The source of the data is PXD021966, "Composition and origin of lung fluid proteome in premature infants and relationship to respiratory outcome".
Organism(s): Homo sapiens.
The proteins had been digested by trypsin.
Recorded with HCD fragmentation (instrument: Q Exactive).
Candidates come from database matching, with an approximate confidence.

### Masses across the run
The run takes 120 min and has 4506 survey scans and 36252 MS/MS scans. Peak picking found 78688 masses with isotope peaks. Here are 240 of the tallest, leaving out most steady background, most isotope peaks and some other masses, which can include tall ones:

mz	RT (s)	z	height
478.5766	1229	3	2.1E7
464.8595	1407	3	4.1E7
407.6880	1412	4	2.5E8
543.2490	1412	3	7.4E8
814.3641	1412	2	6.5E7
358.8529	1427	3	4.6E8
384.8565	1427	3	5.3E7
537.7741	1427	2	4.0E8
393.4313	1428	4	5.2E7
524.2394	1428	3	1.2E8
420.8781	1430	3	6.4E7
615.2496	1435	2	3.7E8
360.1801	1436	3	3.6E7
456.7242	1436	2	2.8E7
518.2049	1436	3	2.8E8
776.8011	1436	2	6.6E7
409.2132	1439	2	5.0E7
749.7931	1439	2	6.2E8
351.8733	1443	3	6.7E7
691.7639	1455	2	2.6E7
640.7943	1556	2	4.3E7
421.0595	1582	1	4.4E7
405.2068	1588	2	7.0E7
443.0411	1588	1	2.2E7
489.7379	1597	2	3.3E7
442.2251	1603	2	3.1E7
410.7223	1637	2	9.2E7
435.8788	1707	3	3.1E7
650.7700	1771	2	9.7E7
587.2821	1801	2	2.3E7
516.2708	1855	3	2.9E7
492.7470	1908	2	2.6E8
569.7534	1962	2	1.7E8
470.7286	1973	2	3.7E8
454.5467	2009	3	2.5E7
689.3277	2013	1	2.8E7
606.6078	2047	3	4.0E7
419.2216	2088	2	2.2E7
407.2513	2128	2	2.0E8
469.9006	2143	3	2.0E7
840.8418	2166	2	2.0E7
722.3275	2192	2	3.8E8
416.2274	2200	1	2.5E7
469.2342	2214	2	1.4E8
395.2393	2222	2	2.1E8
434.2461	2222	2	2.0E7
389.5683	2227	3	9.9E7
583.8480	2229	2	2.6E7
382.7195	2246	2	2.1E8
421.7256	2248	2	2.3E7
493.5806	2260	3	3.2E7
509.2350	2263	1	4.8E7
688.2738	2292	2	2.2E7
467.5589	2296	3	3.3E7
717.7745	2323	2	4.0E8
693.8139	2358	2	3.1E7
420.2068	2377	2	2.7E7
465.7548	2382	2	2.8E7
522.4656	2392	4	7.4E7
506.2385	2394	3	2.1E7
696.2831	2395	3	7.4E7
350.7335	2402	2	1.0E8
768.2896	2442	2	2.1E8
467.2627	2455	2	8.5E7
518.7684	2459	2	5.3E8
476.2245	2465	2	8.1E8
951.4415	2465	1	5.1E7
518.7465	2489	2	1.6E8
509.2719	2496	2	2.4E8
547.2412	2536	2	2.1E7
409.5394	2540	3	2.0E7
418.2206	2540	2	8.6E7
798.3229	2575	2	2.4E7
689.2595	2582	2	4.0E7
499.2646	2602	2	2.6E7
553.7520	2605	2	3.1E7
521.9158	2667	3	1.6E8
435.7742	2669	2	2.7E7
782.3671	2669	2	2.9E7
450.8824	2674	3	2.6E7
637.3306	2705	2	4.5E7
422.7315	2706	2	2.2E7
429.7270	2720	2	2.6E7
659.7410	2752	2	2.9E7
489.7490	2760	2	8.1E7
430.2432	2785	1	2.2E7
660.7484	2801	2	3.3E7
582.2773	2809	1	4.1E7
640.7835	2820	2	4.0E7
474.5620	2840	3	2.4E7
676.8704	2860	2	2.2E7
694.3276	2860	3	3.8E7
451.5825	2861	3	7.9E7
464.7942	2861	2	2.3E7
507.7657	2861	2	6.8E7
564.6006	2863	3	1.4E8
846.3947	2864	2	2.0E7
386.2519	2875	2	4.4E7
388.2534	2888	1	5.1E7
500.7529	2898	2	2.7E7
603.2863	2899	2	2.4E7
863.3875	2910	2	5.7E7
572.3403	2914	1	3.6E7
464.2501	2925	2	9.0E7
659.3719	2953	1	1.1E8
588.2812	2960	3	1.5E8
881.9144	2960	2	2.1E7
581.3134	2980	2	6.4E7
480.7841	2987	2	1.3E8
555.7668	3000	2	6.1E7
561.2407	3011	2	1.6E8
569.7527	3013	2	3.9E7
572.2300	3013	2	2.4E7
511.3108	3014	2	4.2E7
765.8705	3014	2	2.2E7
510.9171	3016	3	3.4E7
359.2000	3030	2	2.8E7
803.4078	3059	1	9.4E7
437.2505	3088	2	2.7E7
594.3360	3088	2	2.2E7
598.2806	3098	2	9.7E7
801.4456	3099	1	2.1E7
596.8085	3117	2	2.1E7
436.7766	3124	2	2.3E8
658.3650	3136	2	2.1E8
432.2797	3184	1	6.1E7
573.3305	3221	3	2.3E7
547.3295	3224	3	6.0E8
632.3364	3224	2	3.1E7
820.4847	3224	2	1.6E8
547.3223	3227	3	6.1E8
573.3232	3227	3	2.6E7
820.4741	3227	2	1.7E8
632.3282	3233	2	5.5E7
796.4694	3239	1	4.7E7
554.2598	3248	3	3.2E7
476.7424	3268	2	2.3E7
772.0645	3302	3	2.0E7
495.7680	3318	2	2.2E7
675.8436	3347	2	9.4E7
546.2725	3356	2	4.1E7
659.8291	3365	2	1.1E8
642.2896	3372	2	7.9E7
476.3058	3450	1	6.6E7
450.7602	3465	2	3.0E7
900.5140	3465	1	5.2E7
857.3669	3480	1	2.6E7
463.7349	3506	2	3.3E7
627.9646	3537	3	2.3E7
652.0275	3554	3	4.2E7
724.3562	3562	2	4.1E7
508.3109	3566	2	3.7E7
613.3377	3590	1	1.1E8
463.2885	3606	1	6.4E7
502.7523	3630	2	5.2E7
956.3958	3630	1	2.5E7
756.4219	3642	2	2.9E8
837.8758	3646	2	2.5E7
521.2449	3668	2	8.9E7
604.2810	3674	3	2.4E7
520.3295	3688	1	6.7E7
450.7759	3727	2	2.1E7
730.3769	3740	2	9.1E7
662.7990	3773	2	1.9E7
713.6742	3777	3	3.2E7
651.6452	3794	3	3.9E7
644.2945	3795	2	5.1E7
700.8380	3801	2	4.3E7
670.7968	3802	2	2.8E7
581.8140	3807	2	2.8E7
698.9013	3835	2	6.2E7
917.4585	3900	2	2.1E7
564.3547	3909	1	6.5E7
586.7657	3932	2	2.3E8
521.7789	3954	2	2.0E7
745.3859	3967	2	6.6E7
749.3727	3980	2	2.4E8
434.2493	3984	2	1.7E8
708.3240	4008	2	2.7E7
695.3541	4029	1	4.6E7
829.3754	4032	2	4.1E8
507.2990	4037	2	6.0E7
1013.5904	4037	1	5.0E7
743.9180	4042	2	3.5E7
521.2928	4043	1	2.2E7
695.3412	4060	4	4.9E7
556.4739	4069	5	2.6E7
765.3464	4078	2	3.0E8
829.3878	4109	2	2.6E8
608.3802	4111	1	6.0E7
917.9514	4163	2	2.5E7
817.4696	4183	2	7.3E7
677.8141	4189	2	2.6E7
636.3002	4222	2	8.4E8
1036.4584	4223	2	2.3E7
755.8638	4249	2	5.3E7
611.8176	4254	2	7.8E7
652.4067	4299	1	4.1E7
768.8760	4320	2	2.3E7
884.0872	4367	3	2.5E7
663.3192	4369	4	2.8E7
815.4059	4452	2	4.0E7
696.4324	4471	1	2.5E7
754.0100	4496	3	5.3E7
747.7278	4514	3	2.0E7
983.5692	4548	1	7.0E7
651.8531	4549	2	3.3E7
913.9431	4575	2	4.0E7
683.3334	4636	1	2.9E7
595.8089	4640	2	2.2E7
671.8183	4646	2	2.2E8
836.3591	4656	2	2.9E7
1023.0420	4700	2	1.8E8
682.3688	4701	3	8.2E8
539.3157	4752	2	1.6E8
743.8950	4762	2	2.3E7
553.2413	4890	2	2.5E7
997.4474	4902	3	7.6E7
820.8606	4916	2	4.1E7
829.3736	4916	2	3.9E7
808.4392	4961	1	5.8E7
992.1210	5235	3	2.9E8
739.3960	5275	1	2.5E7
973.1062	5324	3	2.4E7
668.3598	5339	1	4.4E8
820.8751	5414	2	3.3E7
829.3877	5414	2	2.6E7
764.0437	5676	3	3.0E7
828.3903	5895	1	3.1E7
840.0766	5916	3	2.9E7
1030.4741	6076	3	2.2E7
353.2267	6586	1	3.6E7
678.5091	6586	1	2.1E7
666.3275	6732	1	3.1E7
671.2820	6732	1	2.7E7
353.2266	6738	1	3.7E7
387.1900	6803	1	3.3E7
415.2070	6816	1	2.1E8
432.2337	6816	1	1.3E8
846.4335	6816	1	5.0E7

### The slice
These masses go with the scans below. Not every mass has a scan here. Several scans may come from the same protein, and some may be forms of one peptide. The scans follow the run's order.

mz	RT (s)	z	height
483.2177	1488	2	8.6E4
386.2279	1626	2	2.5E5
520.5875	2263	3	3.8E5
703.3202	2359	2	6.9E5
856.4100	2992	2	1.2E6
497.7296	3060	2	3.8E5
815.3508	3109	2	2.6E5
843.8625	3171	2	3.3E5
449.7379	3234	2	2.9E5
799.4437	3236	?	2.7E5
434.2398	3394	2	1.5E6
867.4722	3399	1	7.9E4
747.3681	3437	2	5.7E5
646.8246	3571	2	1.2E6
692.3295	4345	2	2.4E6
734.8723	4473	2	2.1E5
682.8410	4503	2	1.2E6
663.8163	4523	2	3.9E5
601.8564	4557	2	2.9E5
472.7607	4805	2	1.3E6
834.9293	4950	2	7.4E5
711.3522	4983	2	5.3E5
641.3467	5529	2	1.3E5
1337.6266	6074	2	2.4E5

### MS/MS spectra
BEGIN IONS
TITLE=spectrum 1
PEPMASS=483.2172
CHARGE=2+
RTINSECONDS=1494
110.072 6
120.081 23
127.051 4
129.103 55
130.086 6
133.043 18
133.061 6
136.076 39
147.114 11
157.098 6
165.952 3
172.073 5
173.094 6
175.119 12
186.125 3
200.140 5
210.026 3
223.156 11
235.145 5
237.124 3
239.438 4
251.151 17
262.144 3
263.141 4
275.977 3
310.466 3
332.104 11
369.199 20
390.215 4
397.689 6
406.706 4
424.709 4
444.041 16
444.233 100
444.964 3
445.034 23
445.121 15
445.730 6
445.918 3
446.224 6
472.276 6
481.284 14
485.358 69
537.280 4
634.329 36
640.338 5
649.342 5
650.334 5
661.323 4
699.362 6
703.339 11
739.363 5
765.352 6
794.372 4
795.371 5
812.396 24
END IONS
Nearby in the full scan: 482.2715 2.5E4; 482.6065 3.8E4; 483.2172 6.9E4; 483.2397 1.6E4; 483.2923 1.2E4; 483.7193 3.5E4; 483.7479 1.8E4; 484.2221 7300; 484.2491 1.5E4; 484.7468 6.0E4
Identified fragments:
175.119,y1 +R
390.215,y3 +SQ
537.280,y4 +F
634.329,y5 +P
794.372,y6 +C[+57.0215]
397.689,y6++
172.073,b2 +GN
332.104,b3 +C[+57.0215]
120.081,imm(F)
133.043,imm(C(cam))
Leading candidate: GNC[+57.0215]PFSQR
Conf.: 98%
Competing matches: nothing close

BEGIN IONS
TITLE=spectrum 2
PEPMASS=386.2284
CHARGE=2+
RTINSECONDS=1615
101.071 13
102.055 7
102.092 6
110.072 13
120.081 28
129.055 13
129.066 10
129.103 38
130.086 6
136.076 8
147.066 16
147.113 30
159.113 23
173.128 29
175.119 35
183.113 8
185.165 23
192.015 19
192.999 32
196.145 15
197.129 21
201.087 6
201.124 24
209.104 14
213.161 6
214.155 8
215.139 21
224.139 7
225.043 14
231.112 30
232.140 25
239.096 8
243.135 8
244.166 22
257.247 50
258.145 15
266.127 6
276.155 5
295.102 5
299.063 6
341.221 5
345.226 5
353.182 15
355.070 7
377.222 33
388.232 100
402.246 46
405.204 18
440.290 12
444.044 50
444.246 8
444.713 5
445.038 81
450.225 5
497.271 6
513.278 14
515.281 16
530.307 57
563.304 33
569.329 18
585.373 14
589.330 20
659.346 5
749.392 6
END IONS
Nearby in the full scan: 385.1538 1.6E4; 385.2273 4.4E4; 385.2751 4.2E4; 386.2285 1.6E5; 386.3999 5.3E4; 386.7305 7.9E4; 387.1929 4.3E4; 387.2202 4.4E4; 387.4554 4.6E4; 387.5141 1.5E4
Identified fragments:
175.119,y1 +R
232.140,y2 +G
345.226,y3 +L
402.246,y4 +G
530.307,y5 +Q
513.278,y5-NH3
224.139,b2-H2O
353.182,b3-NH3
101.071,a1
214.155,a2
377.222,precursor-H2O++
Leading candidate: QLQGLGR
Conf.: 99%
Competing matches: nothing close

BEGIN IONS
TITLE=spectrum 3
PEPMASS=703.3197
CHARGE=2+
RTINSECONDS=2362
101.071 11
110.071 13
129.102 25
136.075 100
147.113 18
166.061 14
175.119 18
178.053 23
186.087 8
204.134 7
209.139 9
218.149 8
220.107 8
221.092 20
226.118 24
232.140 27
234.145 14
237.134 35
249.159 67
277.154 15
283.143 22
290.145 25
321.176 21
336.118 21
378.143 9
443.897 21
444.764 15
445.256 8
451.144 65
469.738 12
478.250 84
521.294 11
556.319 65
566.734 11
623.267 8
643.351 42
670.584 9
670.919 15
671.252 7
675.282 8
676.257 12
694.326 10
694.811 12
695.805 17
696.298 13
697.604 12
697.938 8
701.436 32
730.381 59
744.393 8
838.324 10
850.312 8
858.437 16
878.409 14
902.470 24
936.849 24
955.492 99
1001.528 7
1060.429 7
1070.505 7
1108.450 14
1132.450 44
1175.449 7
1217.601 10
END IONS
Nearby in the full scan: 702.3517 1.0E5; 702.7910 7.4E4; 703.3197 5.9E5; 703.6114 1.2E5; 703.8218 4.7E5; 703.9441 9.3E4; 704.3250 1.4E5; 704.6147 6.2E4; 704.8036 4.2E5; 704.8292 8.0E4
Identified fragments:
175.119,y1 +R
232.140,y2 +G
556.319,y5 +PNL
643.351,y6 +S
730.381,y7 +S
858.437,y8 +Q
955.492,y9 +P
478.250,y9++
221.092,b2 +YG
336.118,b3 +D
451.144,b4 +D
676.257,b6 +PQ
850.312,b8 +SS
469.738,y9-NH3++
694.811,precursor-NH3++
226.118,PQ internal
101.071,imm(Q)
136.075,imm(Y)
Leading candidate: YGDDPQSSPNLGR
Conf.: 99%
Competing matches: nothing close

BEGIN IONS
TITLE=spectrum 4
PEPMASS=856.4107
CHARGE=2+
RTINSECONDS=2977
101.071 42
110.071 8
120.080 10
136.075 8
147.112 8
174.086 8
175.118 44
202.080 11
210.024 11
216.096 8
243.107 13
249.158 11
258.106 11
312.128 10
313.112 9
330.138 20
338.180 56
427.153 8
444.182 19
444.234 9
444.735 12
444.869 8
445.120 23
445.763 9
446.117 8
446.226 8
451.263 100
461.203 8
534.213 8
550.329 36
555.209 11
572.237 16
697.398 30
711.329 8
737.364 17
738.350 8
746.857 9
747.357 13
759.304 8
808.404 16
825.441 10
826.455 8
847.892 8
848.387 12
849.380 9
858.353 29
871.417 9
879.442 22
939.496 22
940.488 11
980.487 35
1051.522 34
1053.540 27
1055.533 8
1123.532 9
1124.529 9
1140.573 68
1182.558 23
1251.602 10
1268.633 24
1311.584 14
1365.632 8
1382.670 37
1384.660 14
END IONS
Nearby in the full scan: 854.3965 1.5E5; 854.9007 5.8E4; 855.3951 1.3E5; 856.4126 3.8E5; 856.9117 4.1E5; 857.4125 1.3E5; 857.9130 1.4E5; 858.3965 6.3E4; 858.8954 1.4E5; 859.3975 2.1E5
Identified fragments:
175.118,y1 +R
338.180,y2 +Y
451.263,y3 +L
550.329,y4 +V
697.398,y5 +F
939.496,y7 +NQ
1053.540,y8 +N
1140.573,y9 +S
1268.633,y10 +Q
1382.670,y11 +N
202.080,b2 +NS
330.138,b3 +Q
444.182,b4 +N
572.237,b5 +Q
1251.602,y10-NH3
1365.632,y11-NH3
746.857,y12-H2O++
747.357,y12-NH3++
312.128,b3-H2O
313.112,b3-NH3
427.153,b4-NH3
555.209,b5-NH3
174.086,a2
847.892,precursor-NH3++
216.096,SQ internal
243.107,QN internal
101.071,imm(Q)
120.080,imm(F)
136.075,imm(Y)
848.387,precursor-NH3++ isotope
Leading candidate: NSQNQSNNQFVLYR
Conf.: 99%
Competing matches: nothing close

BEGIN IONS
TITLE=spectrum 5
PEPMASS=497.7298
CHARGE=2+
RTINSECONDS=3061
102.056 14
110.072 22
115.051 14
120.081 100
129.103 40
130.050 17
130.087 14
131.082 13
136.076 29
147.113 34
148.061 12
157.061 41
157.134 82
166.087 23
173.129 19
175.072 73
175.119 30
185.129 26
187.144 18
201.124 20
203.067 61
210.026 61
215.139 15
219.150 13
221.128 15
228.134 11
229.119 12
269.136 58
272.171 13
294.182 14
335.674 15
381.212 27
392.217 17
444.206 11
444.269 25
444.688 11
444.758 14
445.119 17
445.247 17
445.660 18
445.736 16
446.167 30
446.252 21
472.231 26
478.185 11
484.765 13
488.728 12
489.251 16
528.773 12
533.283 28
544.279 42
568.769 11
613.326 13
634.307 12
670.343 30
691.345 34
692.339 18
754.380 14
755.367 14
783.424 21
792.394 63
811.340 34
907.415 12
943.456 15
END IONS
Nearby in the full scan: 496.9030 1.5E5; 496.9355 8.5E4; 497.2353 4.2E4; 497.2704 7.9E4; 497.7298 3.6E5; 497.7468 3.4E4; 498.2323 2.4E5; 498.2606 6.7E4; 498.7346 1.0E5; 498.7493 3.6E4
Identified fragments:
147.113,y1 +K
294.182,y2 +F
381.212,y3 +S
544.279,y4 +Y
691.345,y5 +F
792.394,y6 +T
907.415,y7 +D
203.067,b2 +SD
129.103,y1-H2O
130.087,y1-NH3
175.072,a2
488.728,precursor-H2O++
120.081,imm(F)
136.076,imm(Y)
Leading candidate: SDTFYSFK
Conf.: 99%
Competing matches: nothing close

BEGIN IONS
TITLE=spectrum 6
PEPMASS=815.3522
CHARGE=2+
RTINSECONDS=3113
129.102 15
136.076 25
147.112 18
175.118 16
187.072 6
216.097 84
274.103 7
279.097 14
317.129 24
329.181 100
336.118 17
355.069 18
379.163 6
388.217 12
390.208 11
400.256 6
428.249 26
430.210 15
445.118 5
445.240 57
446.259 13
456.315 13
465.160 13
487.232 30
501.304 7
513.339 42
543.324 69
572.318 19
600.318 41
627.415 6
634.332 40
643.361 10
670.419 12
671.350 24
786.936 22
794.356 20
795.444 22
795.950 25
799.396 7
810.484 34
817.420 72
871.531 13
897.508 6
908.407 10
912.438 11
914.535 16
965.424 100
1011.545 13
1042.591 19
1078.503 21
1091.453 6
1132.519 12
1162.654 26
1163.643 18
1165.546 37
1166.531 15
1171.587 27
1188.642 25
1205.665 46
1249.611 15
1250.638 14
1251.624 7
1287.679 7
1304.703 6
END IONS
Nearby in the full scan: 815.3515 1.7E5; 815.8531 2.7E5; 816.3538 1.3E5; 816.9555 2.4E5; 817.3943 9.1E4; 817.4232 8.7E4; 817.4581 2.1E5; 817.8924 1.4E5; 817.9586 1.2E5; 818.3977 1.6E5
Against scan 1, this peptide measures about 664.27 Da heavier. Recurring here: scan 1's y1, y3, y5 and y6.
Identified fragments:
175.118,y1 +R
390.208,y3 +SQ
634.332,y5 +PF
794.356,y6 +C[+57.0215]
908.407,y7 +N
965.424,y8 +G
1078.503,y9 +I
1165.546,y10 +S
279.097,b2 +YD
336.118,b3 +G
465.160,b4 +E
274.103,GES internal
136.076,imm(Y)
Leading candidate: YDGESIGNC[+57.0215]PFSQR
Conf.: 99%
Competing matches: nothing close

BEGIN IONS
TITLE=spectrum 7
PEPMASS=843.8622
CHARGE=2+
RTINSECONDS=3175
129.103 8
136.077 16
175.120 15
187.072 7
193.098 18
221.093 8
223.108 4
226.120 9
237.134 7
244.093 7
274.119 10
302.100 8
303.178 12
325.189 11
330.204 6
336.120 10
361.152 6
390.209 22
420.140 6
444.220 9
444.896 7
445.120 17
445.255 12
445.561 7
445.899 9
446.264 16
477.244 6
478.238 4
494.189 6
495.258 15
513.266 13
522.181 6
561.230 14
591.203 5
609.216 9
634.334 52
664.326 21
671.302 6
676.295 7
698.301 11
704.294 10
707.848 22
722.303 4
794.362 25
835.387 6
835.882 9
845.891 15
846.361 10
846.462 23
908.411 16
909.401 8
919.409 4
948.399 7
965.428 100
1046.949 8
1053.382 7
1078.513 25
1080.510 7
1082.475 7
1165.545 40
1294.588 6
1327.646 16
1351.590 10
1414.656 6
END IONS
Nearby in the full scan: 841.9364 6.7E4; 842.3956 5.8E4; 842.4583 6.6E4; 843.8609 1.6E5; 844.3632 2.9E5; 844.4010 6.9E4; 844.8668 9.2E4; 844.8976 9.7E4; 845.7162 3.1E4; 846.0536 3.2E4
Relative to scan 6, the neutral mass is about 57.02 Da heavier. Shared peaks include that scan's y1, y3, y5, y6, y7, y8, y9 and y10. Shifted by that mass: that scan's b2 to 336.120 (b3 here), b4 to 522.181 (b5 here).
Identified fragments:
175.120,y1 +R
303.178,y2 +Q
390.209,y3 +S
634.334,y5 +PF
794.362,y6 +C[+57.0215]
908.411,y7 +N
965.428,y8 +G
1078.513,y9 +I
1165.545,y10 +S
1294.588,y11 +E
221.093,b2 +GY
336.120,b3 +D
522.181,b5 +GE
609.216,b6 +S
722.303,b7 +I
948.399,y8-NH3
591.203,b6-H2O
704.294,b7-H2O
193.098,a2
494.189,a5
187.072,GE internal
302.100,DGE internal
136.077,imm(Y)
Leading candidate: GYDGESIGNC[+57.0215]PFSQR
Conf.: 99%
Competing matches: nothing close

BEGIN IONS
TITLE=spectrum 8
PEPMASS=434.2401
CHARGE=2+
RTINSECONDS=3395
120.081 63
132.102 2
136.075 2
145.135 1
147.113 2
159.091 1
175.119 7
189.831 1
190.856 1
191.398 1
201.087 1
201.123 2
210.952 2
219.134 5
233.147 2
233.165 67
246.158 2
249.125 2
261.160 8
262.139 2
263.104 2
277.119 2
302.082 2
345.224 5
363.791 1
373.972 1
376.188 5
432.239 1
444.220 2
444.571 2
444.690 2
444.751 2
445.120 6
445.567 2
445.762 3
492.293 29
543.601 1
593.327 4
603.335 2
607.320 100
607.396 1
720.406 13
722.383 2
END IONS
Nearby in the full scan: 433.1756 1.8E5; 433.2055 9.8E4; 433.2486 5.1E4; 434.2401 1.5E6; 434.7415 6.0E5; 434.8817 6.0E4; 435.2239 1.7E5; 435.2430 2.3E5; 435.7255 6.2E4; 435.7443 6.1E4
Identified fragments:
175.119,y1 +R
246.158,y2 +A
345.224,y3 +V
492.293,y4 +F
607.320,y5 +D
720.406,y6 +I
261.160,b2 +FI
376.188,b3 +D
233.165,a2
263.104,DF internal
120.081,imm(F)
Leading candidate: FIDFVAR
Conf.: 99%
Competing matches: nothing close

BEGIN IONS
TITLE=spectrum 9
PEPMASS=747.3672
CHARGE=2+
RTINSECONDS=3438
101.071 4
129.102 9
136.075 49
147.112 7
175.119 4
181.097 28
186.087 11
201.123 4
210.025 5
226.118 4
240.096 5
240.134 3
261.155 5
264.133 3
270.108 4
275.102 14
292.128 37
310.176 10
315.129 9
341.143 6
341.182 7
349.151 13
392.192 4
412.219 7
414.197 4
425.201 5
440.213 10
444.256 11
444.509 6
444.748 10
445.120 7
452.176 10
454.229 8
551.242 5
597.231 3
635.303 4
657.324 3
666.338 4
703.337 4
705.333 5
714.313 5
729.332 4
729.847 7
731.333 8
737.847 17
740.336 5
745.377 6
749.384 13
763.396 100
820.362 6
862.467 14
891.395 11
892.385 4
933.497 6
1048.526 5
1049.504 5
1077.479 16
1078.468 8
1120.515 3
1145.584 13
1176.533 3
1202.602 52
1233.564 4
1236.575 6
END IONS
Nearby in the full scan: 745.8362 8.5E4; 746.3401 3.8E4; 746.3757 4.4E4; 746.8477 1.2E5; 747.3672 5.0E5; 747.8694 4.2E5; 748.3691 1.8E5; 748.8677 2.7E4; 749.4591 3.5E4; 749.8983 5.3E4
Identified fragments:
147.112,y1 +K
310.176,y2 +Y
425.201,y3 +D
666.338,y6 +GAL
763.396,y7 +P
862.467,y8 +V
933.497,y9 +A
1048.526,y10 +D
1145.584,y11 +P
1202.602,y12 +G
292.128,b2 +YQ
349.151,b3 +G
731.333,b7
129.102,y1-H2O
657.324,y13-NH3++
275.102,b2-NH3
714.313,b7-NH3
264.133,a2
703.337,a7
186.087,QG internal
226.118,PGA internal
270.108,GPD internal
341.143,GPDA internal
454.229,PGALD internal
101.071,imm(Q)
136.075,imm(Y)
Leading candidate: YQGPDAVPGALDYK
Conf.: 99%
Competing matches: nothing close

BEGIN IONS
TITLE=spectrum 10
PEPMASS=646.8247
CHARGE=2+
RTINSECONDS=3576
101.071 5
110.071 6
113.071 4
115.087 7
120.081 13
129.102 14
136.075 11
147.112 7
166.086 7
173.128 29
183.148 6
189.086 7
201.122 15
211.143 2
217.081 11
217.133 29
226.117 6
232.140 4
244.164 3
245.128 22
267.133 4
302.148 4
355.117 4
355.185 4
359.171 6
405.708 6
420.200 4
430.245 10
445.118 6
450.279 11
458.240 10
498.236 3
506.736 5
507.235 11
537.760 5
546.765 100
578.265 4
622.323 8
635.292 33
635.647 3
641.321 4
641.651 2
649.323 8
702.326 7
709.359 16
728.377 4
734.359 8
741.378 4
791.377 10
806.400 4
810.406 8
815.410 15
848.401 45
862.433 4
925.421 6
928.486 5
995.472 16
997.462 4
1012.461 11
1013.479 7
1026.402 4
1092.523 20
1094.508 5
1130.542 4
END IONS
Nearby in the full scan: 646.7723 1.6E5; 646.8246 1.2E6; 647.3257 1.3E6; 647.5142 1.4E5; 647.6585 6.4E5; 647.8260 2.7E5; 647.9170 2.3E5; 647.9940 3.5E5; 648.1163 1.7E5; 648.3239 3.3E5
Identified fragments:
232.140,y2 +GR
420.200,y4 +GM
507.235,y5 +S
578.265,y6 +A
635.292,y7 +G
734.359,y8 +V
791.377,y9 +G
848.401,y10 +G
995.472,y11 +F
498.236,y11++
1092.523,y12 +P
546.765,y12++
201.122,b2 +SL
359.171,y8-NH3++
537.760,y12-H2O++
173.128,a2
183.148,LP-CO internal
211.143,LP internal
217.133,PF-CO internal
245.128,PF internal
302.148,PFG internal
458.240,PFGGV internal
120.081,imm(F)
Leading candidate: SLPFGGVGASGMGR
Conf.: 99%
Competing matches: nothing close

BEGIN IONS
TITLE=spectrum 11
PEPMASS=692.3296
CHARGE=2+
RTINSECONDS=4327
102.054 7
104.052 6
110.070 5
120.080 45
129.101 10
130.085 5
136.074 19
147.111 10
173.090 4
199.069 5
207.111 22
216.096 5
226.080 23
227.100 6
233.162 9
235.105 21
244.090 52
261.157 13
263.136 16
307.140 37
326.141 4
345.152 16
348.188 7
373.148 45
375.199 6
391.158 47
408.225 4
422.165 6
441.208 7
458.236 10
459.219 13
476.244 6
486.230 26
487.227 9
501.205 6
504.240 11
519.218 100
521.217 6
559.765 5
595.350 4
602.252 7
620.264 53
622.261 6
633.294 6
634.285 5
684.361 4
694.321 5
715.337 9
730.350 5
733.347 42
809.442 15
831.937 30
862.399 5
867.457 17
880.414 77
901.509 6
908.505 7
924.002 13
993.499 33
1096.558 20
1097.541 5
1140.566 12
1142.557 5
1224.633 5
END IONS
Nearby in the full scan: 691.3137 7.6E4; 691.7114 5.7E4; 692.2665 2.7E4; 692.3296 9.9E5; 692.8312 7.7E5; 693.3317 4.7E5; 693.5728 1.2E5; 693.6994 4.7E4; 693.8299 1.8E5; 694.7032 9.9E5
Identified fragments:
147.111,y1 +K
307.140,y2 +C[+57.0215]
422.165,y3 +D
519.218,y4 +P
620.264,y5 +T
733.347,y6 +L
880.414,y7 +F
993.499,y8 +L
1140.566,y9 +F
244.090,b2 +EN
391.158,b3 +F
504.240,b4 +L
129.101,y1-H2O
130.085,y1-NH3
501.205,y4-H2O
602.252,y5-H2O
715.337,y6-H2O
862.399,y7-H2O
226.080,b2-H2O
373.148,b3-H2O
486.230,b4-H2O
633.294,b5-H2O
634.285,b5-NH3
102.054,a1
216.096,a2
476.244,a4
233.162,FL-CO internal
261.157,FL internal
375.199,NFL internal
408.225,FLF internal
120.080,imm(F)
Leading candidate: ENFLFLTPDC[+57.0215]K
Conf.: 99%
Competing matches: nothing close

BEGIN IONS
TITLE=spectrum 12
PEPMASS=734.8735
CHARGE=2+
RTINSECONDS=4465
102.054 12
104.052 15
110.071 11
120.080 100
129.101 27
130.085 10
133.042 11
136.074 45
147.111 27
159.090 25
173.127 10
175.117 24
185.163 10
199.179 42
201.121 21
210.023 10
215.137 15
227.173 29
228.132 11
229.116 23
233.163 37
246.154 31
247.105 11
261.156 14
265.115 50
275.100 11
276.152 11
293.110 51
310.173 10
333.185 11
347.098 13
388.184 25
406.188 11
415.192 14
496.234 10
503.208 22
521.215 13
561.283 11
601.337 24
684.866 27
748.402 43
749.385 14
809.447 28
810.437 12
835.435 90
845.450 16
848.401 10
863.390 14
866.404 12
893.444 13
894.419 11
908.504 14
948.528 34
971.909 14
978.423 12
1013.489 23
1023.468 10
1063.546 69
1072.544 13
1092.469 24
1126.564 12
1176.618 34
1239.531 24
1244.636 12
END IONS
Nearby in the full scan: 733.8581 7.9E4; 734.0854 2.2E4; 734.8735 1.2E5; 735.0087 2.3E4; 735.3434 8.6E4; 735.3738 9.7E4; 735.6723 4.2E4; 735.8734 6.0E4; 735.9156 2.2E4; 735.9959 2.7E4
Identified fragments:
175.117,y1 +R
246.154,y2 +A
601.337,y5 +NQI
748.402,y6 +F
835.435,y7 +S
1063.546,y9 +DL
1176.618,y10 +L
293.110,b2 +EY
521.215,b4 +LD
275.100,b2-H2O
388.184,b3-H2O
503.208,b4-H2O
102.054,a1
265.115,a2
173.127,LS-CO internal
201.121,LS internal
229.116,LD internal
120.080,imm(F)
136.074,imm(Y)
Leading candidate: EYLDLSFNQIAR
Conf.: 99%
Competing matches: nothing close

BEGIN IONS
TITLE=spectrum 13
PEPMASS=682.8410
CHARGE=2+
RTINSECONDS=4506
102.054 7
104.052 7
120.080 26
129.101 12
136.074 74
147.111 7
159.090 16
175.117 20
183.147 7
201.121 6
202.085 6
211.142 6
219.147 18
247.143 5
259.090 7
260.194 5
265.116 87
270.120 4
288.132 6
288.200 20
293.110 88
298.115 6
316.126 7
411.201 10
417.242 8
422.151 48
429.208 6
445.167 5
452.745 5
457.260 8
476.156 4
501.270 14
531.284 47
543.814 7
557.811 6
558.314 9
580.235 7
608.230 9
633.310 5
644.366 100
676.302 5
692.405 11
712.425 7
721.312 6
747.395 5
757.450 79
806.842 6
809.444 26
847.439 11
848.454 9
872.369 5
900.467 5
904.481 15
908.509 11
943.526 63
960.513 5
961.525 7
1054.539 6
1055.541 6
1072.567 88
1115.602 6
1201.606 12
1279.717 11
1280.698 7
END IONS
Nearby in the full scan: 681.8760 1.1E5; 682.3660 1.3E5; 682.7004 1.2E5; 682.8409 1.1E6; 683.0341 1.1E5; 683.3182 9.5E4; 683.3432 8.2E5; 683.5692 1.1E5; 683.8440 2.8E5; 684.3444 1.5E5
Identified fragments:
175.117,y1 +R
288.200,y2 +I
417.242,y3 +E
531.284,y4 +N
644.366,y5 +L
757.450,y6 +L
943.526,y7 +W
1072.567,y8 +E
1201.606,y9 +E
293.110,b2 +YE
422.151,b3 +E
608.230,b4 +W
721.312,b5 +L
1055.541,y8-NH3
265.116,a2
580.235,a4
259.090,EE internal
288.132,EW-CO internal
298.115,EW-H2O internal
316.126,EW internal
411.201,EWL-H2O internal
429.208,EWL internal
445.167,EEW internal
102.054,imm(E)
136.074,imm(Y)
159.090,imm(W)
Leading candidate: YEEWLLNEIR
Conf.: 99%
Competing matches: nothing close

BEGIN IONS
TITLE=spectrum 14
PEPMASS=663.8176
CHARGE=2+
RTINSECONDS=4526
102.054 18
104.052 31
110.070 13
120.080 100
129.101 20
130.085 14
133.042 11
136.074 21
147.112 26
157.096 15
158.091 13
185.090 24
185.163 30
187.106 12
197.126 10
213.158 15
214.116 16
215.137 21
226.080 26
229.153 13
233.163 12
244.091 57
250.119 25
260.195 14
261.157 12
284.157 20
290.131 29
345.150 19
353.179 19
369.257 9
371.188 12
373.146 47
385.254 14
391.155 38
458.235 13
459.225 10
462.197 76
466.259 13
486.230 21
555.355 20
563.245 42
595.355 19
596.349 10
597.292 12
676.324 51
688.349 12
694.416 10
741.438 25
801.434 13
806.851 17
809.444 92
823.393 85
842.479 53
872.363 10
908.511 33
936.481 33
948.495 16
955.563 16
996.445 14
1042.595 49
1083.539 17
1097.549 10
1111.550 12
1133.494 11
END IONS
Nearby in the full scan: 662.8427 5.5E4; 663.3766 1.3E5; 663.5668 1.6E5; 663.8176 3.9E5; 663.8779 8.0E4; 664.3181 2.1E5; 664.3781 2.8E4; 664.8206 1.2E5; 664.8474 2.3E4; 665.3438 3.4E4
Relative to scan 11, this peptide measures about 57.02 Da lighter. Shared peaks include that scan's b2, b3 and y1. Moved by the same mass: that scan's y2 to 250.119, y4 to 462.197, y5 to 563.245, y6 to 676.324, y7 to 823.393.
Identified fragments:
147.112,y1 +K
250.119,y2 +C
462.197,y4 +PD
563.245,y5 +T
676.324,y6 +L
823.393,y7 +F
936.481,y8 +L
1083.539,y9 +F
244.091,b2 +EN
391.155,b3 +F
129.101,y1-H2O
130.085,y1-NH3
226.080,b2-H2O
373.146,b3-H2O
486.230,b4-H2O
102.054,a1
197.126,LT-H2O internal
215.137,LT internal
233.163,FL-CO internal
261.157,FL internal
120.080,imm(F)
Leading candidate: ENFLFLTPDCK
Conf.: 99%
Competing matches: nothing close

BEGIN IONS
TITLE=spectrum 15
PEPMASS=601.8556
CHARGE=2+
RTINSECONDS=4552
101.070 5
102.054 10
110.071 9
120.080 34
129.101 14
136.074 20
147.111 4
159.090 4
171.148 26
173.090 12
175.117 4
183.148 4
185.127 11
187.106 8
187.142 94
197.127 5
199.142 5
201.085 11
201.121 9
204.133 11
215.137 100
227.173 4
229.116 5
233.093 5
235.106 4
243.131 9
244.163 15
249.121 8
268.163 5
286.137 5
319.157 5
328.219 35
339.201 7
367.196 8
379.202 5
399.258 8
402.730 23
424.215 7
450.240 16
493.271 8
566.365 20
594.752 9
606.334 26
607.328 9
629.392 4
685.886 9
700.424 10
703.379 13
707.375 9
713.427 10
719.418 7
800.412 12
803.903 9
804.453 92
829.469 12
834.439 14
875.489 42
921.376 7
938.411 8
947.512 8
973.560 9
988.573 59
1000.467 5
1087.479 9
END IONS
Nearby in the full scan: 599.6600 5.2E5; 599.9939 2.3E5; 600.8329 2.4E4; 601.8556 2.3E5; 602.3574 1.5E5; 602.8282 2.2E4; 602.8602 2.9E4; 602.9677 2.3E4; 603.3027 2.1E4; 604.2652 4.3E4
Identified fragments:
147.111,y1 +K
804.453,y7
402.730,y7++
875.489,y8 +A
988.573,y9 +L
215.137,b2 +TL
328.219,b3 +L
399.258,b4 +A
129.101,y1-H2O
197.127,b2-H2O
187.142,a2
185.127,LA internal
187.106,SV internal
227.173,LL internal
120.080,imm(F)
Leading candidate: TLLAPLNSVFK
Conf.: 60%
Competing matches: nothing close

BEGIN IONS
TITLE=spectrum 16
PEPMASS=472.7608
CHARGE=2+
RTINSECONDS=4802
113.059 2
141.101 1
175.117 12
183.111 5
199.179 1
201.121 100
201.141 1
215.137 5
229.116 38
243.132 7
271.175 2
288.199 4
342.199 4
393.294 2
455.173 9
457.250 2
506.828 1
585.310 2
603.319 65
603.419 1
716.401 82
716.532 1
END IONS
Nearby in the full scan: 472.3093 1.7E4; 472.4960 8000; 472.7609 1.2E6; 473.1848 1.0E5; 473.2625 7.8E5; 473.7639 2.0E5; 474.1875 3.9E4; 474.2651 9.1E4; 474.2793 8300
Identified fragments:
175.117,y1 +R
288.199,y2 +I
603.319,y4 +EW
716.401,y5 +L
229.116,b2 +DL
342.199,b3 +L
271.175,y2-NH3
457.250,y3-NH3
585.310,y4-H2O
201.121,a2
215.137,LE-CO internal
243.132,LE internal
Leading candidate: DLLEWIR
Conf.: 95%
Competing matches: nothing close

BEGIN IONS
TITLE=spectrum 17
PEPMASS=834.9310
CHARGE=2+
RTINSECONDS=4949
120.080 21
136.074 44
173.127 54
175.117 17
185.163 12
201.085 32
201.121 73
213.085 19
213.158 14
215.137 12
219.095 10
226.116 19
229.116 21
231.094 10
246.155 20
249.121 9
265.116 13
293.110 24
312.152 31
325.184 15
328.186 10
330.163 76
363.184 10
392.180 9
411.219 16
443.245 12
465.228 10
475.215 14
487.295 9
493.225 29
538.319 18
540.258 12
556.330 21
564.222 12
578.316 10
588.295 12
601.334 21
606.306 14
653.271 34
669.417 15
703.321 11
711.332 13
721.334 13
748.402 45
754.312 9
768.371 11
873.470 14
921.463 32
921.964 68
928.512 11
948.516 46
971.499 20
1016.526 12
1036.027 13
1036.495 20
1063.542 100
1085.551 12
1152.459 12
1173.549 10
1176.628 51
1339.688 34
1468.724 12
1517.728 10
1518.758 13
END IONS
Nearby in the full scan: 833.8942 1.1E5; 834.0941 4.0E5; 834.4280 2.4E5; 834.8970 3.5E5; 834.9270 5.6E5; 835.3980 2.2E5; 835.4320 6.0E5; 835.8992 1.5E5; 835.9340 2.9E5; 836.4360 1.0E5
Against scan 12, the neutral mass is about 200.12 Da heavier. The peaks in common include that scan's y1, y2, y5, y6, y9 and y10. Moved by the same mass: scan 12's b2 to 493.225 (b4 here), b4 to 721.334 (b6 here).
Identified fragments:
175.117,y1 +R
246.155,y2 +A
487.295,y4 +QI
601.334,y5 +N
748.402,y6 +F
948.516,y8 +LS
1063.542,y9 +D
1176.628,y10 +L
1339.688,y11 +Y
1468.724,y12 +E
201.121,b2 +SL
330.163,b3 +E
493.225,b4 +Y
606.306,b5 +L
721.334,b6 +D
312.152,b3-H2O
475.215,b4-H2O
588.295,b5-H2O
703.321,b6-H2O
173.127,a2
465.228,a4
578.316,a5
229.116,LD internal
265.116,EY-CO internal
293.110,EY internal
392.180,YLD internal
120.080,imm(F)
136.074,imm(Y)
Leading candidate: SLEYLDLSFNQIAR
Conf.: 99%
Competing matches: nothing close

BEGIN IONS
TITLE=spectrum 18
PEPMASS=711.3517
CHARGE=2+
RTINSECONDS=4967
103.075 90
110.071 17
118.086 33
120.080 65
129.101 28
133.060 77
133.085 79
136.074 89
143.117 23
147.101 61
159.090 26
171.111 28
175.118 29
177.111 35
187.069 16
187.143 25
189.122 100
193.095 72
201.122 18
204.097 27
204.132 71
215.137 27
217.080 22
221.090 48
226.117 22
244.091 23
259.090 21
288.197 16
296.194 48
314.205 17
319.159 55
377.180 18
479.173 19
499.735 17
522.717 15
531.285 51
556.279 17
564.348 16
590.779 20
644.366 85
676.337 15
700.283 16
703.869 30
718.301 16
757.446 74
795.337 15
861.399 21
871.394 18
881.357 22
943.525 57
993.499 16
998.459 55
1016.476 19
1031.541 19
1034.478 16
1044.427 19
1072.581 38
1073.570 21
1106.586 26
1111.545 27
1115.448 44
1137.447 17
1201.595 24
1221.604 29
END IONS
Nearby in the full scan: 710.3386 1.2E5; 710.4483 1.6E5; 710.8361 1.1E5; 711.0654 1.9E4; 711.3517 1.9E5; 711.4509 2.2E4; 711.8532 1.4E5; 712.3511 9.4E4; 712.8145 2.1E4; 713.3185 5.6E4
Compared with scan 13, the neutral mass is about 57.02 Da heavier. The peaks in common include that scan's y1, y2, y4, y5, y6, y7, y8 and y9. Moved by the same mass: that scan's b3 to 479.173 (b4 here).
Identified fragments:
175.118,y1 +R
288.197,y2 +I
531.285,y4 +NE
644.366,y5 +L
757.446,y6 +L
943.525,y7 +W
1072.581,y8 +E
1201.595,y9 +E
221.090,b2 +GY
479.173,b4 +EE
193.095,a2
136.074,imm(Y)
159.090,imm(W)
Leading candidate: GYEEWLLNEIR
Conf.: 99%
Competing matches: nothing close

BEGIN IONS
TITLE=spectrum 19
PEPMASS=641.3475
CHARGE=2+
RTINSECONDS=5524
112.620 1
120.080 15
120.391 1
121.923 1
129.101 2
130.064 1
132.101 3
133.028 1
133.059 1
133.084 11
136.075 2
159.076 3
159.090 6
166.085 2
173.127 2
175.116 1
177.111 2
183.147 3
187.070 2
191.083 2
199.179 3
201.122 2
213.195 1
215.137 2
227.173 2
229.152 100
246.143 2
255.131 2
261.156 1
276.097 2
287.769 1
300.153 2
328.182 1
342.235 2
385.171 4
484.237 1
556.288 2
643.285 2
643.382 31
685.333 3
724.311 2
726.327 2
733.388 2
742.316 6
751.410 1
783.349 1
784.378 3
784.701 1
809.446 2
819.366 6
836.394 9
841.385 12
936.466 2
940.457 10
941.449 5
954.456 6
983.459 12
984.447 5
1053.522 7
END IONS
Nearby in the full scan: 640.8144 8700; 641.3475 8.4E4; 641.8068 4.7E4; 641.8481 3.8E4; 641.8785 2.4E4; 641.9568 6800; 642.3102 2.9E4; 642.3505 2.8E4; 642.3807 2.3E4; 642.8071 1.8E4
Identified fragments:
132.101,y1 +L
229.152,y2 +P
342.235,y3 +L
940.457,b8
Leading candidate: KTRHNSTDLPL
Conf.: 90%
Competing matches: nothing close

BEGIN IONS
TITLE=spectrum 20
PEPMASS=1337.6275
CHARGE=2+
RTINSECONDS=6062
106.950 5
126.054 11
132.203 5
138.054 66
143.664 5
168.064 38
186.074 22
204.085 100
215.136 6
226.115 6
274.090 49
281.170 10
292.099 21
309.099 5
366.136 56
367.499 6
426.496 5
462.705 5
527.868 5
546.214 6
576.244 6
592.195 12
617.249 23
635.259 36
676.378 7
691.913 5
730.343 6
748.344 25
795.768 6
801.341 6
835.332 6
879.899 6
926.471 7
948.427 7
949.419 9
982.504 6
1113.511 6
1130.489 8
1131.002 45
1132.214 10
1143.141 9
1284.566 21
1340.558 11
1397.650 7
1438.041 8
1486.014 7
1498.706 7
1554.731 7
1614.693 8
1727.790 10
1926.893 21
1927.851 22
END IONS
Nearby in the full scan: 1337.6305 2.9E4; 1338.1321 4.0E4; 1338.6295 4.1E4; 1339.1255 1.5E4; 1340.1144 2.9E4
Identified fragments:
676.378,y6
926.471,y8 +SY
1397.650,y12
1498.706,y13 +T
1926.893,y17
635.259,b6
748.344,b7 +I
948.427,b9 +AE
546.214,b5-H2O
617.249,b6-H2O
Leading candidate: TAFDEAIAELDTLNEDSYKDSTLI
Conf.: 90%
Competing matches: nothing close

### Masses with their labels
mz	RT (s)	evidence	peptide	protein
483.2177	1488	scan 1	GNC[+57.0215]PFSQR	CLIC6 (or a close relative)
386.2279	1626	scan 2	QLQGLGR	ALDH3B1
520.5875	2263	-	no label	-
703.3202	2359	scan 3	YGDDPQSSPNLGR	ALDH3B1
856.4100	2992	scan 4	NSQNQSNNQFVLYR	KNG1
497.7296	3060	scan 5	SDTFYSFK	KNG1
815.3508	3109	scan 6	YDGESIGNC[+57.0215]PFSQR	CLIC6
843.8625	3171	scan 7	GYDGESIGNC[+57.0215]PFSQR	CLIC6
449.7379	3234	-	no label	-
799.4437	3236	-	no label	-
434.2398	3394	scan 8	FIDFVAR	KNG1
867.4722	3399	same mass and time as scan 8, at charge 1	FIDFVAR	KNG1
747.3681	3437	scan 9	YQGPDAVPGALDYK	ACTN4
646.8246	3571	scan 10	SLPFGGVGASGMGR	ALDH3B1
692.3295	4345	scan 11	ENFLFLTPDC[+57.0215]K	KNG1
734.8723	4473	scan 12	EYLDLSFNQIAR	LUM
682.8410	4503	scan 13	YEEWLLNEIR	ACTN4 (or a close relative)
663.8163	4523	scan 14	ENFLFLTPDCK	KNG1
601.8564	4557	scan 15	TLLAPLNSVFK (uncertain)	TGFBI, if the peptide is right
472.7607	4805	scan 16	DLLEWIR	ACTN4 (or a close relative)
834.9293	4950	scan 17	SLEYLDLSFNQIAR	LUM
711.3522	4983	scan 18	GYEEWLLNEIR	ACTN4 (or a close relative)
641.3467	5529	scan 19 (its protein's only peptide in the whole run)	KTRHNSTDLPL	FRS3 (rests on one peptide)
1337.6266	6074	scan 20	TAFDEAIAELDTLNEDSYKDSTLI	YWHAQ

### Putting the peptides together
- Scans 1, 6 and 7: 3 peptides of Chloride intracellular channel protein 6 (CLIC6, Q96NY7). These scans cover residues 478-492 of its 704 residues. 1 of the peptides could also come from a close relative.
- Scans 2, 3 and 10: 3 peptides of Aldehyde dehydrogenase family 3 member B1 (ALDH3B1, P43353). These scans cover residues 29-35, 272-284 and 399-412 of its 468 residues.
- Scans 4, 5, 8, 11 and 14: 4 peptides of Kininogen-1 (KNG1, P01042). These scans cover residues 45-58, 68-75, 209-219 and 318-324 of its 644 residues.
- Scans 9, 13, 16 and 18: 4 peptides of Alpha-actinin-4 (ACTN4, O43707). These scans cover residues 304-310, 396-406 and 886-899 of its 911 residues. 3 of the peptides could also come from a close relative.
- Scans 12 and 17: 2 peptides of Lumican (LUM, P51884). These scans cover residues 185-198 of its 338 residues.